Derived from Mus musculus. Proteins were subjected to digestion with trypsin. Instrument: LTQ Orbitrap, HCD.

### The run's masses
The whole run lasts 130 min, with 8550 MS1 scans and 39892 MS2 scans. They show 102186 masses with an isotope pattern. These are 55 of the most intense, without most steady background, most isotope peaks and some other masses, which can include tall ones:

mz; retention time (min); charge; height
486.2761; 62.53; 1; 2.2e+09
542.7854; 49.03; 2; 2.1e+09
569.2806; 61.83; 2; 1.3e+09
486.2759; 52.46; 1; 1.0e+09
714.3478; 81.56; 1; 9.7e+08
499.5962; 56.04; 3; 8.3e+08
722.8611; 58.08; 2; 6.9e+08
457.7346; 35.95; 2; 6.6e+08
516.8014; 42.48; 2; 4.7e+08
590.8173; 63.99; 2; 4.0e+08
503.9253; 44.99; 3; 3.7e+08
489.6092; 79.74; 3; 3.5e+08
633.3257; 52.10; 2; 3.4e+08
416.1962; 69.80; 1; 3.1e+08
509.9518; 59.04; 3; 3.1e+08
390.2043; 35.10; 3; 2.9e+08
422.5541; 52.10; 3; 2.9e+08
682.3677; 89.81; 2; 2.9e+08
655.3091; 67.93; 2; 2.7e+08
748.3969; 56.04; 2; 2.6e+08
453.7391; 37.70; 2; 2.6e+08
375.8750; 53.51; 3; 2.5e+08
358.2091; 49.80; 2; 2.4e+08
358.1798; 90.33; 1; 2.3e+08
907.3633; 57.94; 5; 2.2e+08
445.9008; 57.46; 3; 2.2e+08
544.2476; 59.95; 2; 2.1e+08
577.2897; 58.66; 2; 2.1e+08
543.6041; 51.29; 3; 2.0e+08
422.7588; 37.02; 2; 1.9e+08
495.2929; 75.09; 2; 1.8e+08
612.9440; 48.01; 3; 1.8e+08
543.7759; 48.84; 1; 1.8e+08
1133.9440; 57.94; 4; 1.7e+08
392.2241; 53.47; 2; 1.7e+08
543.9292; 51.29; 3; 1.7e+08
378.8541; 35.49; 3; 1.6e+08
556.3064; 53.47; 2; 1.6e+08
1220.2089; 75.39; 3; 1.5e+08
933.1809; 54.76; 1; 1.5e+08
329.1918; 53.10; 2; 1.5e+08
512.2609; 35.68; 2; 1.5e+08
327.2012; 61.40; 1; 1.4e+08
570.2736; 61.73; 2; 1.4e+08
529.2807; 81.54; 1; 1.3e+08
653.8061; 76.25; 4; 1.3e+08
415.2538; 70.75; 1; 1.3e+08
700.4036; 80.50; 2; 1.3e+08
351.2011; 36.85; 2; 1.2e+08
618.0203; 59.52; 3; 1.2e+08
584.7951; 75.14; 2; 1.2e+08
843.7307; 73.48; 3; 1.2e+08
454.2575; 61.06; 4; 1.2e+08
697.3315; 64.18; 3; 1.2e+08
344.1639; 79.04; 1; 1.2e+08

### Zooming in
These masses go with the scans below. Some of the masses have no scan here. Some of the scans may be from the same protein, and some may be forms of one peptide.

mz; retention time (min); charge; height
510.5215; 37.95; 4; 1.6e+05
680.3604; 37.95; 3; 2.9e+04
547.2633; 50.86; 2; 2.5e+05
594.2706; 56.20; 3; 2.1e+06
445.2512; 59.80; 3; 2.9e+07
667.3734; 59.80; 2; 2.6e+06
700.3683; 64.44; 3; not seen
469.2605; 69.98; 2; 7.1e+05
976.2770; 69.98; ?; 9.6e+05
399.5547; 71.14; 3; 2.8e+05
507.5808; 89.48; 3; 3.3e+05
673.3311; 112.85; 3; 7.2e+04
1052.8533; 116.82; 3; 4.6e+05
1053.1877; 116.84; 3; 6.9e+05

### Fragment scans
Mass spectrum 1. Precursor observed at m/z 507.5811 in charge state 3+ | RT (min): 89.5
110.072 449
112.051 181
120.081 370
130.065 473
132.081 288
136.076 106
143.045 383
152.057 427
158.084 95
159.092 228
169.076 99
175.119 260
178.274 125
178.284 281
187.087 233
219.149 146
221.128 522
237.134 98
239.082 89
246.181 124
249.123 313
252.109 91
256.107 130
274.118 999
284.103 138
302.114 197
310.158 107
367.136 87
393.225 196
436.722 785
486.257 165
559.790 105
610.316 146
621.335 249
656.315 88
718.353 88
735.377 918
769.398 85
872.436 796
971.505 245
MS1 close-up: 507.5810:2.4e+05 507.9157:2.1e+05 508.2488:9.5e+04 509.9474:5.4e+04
Ions assigned: y(1) +R = 175.119, y(3) +FA = 393.225, y(5) +DI = 621.335, y(6) +N = 735.377, y(7) +H = 872.436, y(7)^2+ = 436.722, y(8) +V = 971.505, y(8)^2+ = 486.257, y(9)^2+ +F = 559.790, y(10)^2+ +T = 610.316, b(2) +DW = 302.114, y(6)-NH3 = 718.353, b(2)-H2O = 284.103, a(2) = 274.118, internal TF-CO = 221.128, internal VH = 237.134, internal TF = 249.123, internal HN = 252.109, internal HND = 367.136, immonium H = 110.072, immonium F = 120.081, immonium W = 159.092
Matches:
* DWTFVHNDIFAR	99%

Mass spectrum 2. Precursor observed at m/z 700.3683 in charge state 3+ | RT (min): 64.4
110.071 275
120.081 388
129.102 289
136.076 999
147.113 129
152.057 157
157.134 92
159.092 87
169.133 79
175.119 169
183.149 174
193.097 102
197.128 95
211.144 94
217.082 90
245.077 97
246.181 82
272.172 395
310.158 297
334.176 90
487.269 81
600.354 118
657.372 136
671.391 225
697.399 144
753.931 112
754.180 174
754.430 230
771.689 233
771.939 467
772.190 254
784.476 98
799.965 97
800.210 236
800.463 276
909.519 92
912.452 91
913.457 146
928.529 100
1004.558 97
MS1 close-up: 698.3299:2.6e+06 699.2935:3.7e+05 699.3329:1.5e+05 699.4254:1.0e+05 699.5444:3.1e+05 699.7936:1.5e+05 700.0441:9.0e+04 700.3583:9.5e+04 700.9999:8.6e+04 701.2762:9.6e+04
Ions assigned: y(1) +K = 147.113, y(2) +V = 246.181, y(3) +K[Biotin] = 600.354, y(4) +A = 671.391, y(5) +L = 784.476, y(7) +GY = 1004.558, y(1)-H2O = 129.102, internal GYL = 334.176, immonium H = 110.071, immonium Y = 136.076
Matches:
* LHKEELSEEGYLAK[Biotin]VK	40%

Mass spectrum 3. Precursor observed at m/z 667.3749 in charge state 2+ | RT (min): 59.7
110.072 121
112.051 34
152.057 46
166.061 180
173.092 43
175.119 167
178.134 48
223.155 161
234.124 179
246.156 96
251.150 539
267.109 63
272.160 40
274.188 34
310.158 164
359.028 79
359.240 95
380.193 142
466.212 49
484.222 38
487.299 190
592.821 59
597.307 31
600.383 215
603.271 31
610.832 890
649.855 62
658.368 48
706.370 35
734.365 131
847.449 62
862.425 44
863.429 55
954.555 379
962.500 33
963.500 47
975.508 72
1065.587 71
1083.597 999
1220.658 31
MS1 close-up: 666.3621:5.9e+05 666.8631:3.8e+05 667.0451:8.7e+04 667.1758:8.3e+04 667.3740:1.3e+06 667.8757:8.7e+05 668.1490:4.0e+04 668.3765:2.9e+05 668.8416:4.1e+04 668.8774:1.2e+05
Ions assigned: y(1) +R = 175.119, y(2) +A = 246.156, y(3) +L = 359.240, y(4) +Q = 487.299, y(5) +I = 600.383, y(6) +K[Biotin] = 954.555, y(7) +E = 1083.597, y(8) +H = 1220.658, y(8)^2+ = 610.832, b(2) +LH = 251.150, b(3) +E = 380.193, b(4) +K[Biotin] = 734.365, b(5) +I = 847.449, b(6) +Q = 975.508, y(7)-H2O = 1065.587, a(2) = 223.155, a(4) = 706.370, precursor-H2O^2+ = 658.368, internal HE = 267.109, internal EK[Biotin]-H2O = 466.212, internal EK[Biotin] = 484.222, internal EK[Biotin]I = 597.307, immonium H = 110.072
Matches:
* LHEK[Biotin]IQLAR	90%

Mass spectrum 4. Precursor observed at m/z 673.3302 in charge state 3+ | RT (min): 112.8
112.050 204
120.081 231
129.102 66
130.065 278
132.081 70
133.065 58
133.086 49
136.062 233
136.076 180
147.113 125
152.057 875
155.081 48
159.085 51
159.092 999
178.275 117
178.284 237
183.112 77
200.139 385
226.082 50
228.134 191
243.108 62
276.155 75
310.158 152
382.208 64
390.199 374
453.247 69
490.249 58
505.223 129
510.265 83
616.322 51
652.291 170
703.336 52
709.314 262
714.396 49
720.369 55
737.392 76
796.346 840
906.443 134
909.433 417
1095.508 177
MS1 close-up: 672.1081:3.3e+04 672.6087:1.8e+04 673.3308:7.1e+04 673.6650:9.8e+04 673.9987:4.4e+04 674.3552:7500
Ions assigned: y(1) +K = 147.113, y(2) +E = 276.155, y(4) +GG = 390.199, y(5) +D = 505.223, y(6) +F = 652.291, y(7) +G = 709.314, y(8) +S = 796.346, y(9) +L = 909.433, y(10) +W = 1095.508, b(2) +NL = 228.134, b(4) +GP = 382.208, b(7) +INQ = 737.392, y(1)-H2O = 129.102, b(7)-NH3 = 720.369, b(8)-NH3 = 906.443, a(2) = 200.139, internal GP = 155.081, internal NQ = 243.108, internal PINQ = 453.247, immonium F = 120.081, immonium W = 159.092
Matches:
* NLGPINQWWLSGFDGGEK	99%

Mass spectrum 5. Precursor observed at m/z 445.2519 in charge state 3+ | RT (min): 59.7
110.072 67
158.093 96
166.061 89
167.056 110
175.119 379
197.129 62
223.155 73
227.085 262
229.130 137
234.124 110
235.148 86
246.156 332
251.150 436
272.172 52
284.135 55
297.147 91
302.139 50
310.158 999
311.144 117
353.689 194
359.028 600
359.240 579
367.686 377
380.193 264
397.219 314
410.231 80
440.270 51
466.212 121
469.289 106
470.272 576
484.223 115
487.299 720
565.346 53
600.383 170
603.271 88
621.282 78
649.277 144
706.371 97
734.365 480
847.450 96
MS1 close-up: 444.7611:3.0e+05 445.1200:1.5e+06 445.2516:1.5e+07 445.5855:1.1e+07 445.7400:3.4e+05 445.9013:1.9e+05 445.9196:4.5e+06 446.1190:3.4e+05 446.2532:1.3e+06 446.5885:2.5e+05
The same neutral mass as scan 3, at another charge and at about the same time. Recurring here: scan 3's b(3), b(4), b(5), y(1), y(2), y(3), y(4) and y(5).
Ions assigned: y(1) +R = 175.119, y(2) +A = 246.156, y(3) +L = 359.240, y(4) +Q = 487.299, y(5) +I = 600.383, b(2) +LH = 251.150, b(3) +E = 380.193, b(4) +K[Biotin] = 734.365, b(4)^2+ = 367.686, b(5) +I = 847.450, y(1)-NH3 = 158.093, y(2)-NH3 = 229.130, y(4)-H2O = 469.289, y(4)-NH3 = 470.272, a(2) = 223.155, a(4) = 706.371, internal EK[Biotin]-H2O = 466.212, internal EK[Biotin] = 484.223, internal HEK[Biotin]-H2O = 603.271, internal HEK[Biotin] = 621.282, immonium H = 110.072
Matches:
* LHEK[Biotin]IQLAR	90%

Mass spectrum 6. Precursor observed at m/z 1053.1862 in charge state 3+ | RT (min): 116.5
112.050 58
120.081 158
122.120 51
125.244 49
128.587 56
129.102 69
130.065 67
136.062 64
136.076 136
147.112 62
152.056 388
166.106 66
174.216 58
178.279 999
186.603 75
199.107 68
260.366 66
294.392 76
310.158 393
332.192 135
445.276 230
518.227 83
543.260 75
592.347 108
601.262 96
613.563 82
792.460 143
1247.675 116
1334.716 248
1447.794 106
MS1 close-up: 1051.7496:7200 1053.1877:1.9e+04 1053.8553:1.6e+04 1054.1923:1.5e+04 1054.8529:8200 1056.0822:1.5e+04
Ions assigned: y(1) +K = 147.112, y(3) +GQ = 332.192, y(4) +L = 445.276, y(5) +F = 592.347, y(7) +SL = 792.460, y(9) +TK[Biotin] = 1247.675, y(10) +S = 1334.716, y(11) +L = 1447.794, y(1)-H2O = 129.102, internal PTDGF = 518.227, internal STK[Biotin] = 543.260, immonium F = 120.081
Matches:
* AASADSTTEGTPTDGFTVLSTK[Biotin]SLFLGQK with an M+1 precursor	40%

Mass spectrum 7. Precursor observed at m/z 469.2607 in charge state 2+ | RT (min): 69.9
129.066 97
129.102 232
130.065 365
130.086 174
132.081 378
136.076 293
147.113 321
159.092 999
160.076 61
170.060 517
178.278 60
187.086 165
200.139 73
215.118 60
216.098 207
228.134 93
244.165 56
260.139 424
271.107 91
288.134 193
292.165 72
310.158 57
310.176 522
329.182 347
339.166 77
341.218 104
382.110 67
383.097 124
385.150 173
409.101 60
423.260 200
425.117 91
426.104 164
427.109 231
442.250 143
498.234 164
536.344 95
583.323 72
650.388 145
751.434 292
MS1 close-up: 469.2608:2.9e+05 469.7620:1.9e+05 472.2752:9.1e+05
Ions assigned: y(1) +K = 147.113, y(2) +Y = 310.176, y(3) +L = 423.260, y(4) +L = 536.344, y(5) +N = 650.388, y(6) +T = 751.434, b(2) +WT = 288.134, y(1)-H2O = 129.102, y(1)-NH3 = 130.086, y(2)-H2O = 292.165, b(3)-NH3 = 385.150, b(4)-NH3 = 498.234, a(2) = 260.139, internal NL-CO = 200.139, internal TN = 216.098, internal NL = 228.134, internal TNL = 329.182, internal NLL = 341.218, immonium Y = 136.076, immonium W = 159.092
Matches:
* WTNLLYK	99%

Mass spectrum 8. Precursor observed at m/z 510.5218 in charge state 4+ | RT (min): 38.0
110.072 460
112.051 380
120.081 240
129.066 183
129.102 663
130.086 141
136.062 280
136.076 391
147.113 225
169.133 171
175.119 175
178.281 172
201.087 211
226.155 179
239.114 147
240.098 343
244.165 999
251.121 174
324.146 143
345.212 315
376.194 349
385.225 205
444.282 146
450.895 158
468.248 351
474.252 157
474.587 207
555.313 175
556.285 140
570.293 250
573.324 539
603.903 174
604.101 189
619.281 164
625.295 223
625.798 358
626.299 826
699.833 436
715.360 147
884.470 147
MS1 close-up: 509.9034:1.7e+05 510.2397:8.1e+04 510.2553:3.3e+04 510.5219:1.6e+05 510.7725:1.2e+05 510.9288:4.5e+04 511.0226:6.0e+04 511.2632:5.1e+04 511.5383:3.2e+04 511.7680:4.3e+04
Ions assigned: y(1) +K = 147.113, y(2) +P = 244.165, y(3) +T = 345.212, y(4) +V = 444.282, y(5) +E = 573.324, y(7)^2+ +PV = 385.225, y(1)-H2O = 129.102, y(1)-NH3 = 130.086, y(2)-H2O = 226.155, y(5)-H2O = 555.313, b(2)-H2O = 239.114, b(2)-NH3 = 240.098
Matches:
* QQVAEAEKKEEPVEVTPK	90%

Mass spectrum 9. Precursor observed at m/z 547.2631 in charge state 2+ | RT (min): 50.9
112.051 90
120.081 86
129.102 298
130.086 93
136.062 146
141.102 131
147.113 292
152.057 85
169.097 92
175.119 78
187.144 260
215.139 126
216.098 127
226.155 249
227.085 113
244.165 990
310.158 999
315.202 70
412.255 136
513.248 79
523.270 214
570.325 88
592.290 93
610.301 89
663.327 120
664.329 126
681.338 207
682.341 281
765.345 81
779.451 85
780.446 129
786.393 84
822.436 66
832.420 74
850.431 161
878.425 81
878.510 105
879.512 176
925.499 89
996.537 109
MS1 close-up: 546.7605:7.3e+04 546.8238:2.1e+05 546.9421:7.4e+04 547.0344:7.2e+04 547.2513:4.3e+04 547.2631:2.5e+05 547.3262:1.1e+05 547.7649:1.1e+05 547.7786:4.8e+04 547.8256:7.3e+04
Ions assigned: y(1) +K = 147.113, y(6) = 765.345, y(7) +L = 878.425, b(2) +SQ = 216.098, y(1)-H2O = 129.102, y(1)-NH3 = 130.086
Matches:
* SQLC[Carbamidomethyl]DLETK	90%

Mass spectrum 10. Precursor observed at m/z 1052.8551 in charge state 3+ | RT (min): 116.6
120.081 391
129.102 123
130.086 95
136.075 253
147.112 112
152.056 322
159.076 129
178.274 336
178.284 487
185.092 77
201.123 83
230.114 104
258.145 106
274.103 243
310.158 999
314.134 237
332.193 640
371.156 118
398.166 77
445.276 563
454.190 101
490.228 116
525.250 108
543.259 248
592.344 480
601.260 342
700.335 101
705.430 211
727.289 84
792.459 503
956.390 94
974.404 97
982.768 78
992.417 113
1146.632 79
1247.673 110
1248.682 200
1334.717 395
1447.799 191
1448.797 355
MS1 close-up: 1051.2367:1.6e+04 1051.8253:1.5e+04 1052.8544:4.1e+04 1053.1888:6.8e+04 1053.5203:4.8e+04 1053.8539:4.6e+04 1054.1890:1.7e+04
Ions assigned: y(1) +K = 147.112, y(3) +GQ = 332.193, y(4) +L = 445.276, y(5) +F = 592.344, y(6) +L = 705.430, y(7) +S = 792.459, y(8) +K[Biotin] = 1146.632, y(9) +T = 1247.673, y(10) +S = 1334.717, y(11) +L = 1447.799, b(3) +AAS = 230.114, b(11) = 992.417, y(1)-H2O = 129.102, y(1)-NH3 = 130.086, y(2)-NH3 = 258.145, b(5)-H2O = 398.166, b(11)-H2O = 974.404, internal AS = 159.076, internal TV = 201.123, internal SAD = 274.103, internal PTD = 314.134, internal PTDG = 371.156, internal STK[Biotin]-H2O = 525.250, internal STK[Biotin] = 543.259, immonium F = 120.081
Matches:
* AASADSTTEGTPTDGFTVLSTK[Biotin]SLFLGQK	40%

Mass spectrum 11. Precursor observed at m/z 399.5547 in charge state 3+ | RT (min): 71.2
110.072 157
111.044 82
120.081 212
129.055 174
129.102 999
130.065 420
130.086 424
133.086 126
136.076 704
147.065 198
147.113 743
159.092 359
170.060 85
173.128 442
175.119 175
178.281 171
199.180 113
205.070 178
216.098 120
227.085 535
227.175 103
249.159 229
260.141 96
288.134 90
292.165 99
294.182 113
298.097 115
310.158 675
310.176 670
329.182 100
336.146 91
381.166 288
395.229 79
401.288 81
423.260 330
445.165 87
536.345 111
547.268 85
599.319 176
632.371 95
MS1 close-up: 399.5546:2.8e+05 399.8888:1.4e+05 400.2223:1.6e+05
Compared with scan 7, this peptide measures about 259.14 Da heavier. Recurring here: scan 7's y(1), y(2), y(3) and y(4). Shifted by that mass: that scan's b(2) to 547.268 (b(4) here).
Ions assigned: y(1) +K = 147.113, y(2) +Y = 310.176, y(3) +L = 423.260, y(4) +L = 536.345, b(2) +MK = 260.141, b(4) +WT = 547.268, y(1)-H2O = 129.102, y(1)-NH3 = 130.086, y(2)-H2O = 292.165, internal TNL = 329.182, immonium Y = 136.076, immonium W = 159.092
Matches:
* MKWTNLLYK	99%

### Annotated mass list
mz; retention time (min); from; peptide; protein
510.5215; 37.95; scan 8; QQVAEAEKKEEPVEVTPK; Surf6
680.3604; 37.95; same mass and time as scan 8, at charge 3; QQVAEAEKKEEPVEVTPK; Surf6
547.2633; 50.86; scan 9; SQLC[Carbamidomethyl]DLETK; Dnmt1
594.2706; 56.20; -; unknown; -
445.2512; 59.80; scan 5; LHEK[Biotin]IQLAR; Surf6
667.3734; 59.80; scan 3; LHEK[Biotin]IQLAR; Surf6
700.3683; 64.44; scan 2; LHKEELSEEGYLAK[Biotin]VK (only a guess); Dnmt1, if the peptide is right
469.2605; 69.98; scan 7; WTNLLYK; Surf6
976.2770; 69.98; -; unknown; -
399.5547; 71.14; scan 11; MKWTNLLYK; Surf6
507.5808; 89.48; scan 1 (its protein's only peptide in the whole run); DWTFVHNDIFAR; Slx9 (rests on one peptide)
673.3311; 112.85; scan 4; NLGPINQWWLSGFDGGEK; Dnmt1
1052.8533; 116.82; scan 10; AASADSTTEGTPTDGFTVLSTK[Biotin]SLFLGQK (only a guess); Macroh2a1, if the peptide is right
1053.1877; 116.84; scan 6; AASADSTTEGTPTDGFTVLSTK[Biotin]SLFLGQK with an M+1 precursor (only a guess); Macroh2a1, if the peptide is right

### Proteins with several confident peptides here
- Scans 3, 5, 7, 8 and 11: 4 peptides of Surfeit locus protein 6 (Surf6, P70279). These scans cover residues 119-127, 164-181 and 262-270 of its 355 residues.
- Scans 4 and 9: 2 peptides of DNA (cytosine-5)-methyltransferase 1 (Dnmt1, P13864). These scans cover residues 59-67 and 463-480 of its 1620 residues. Scan 2 may belong here too.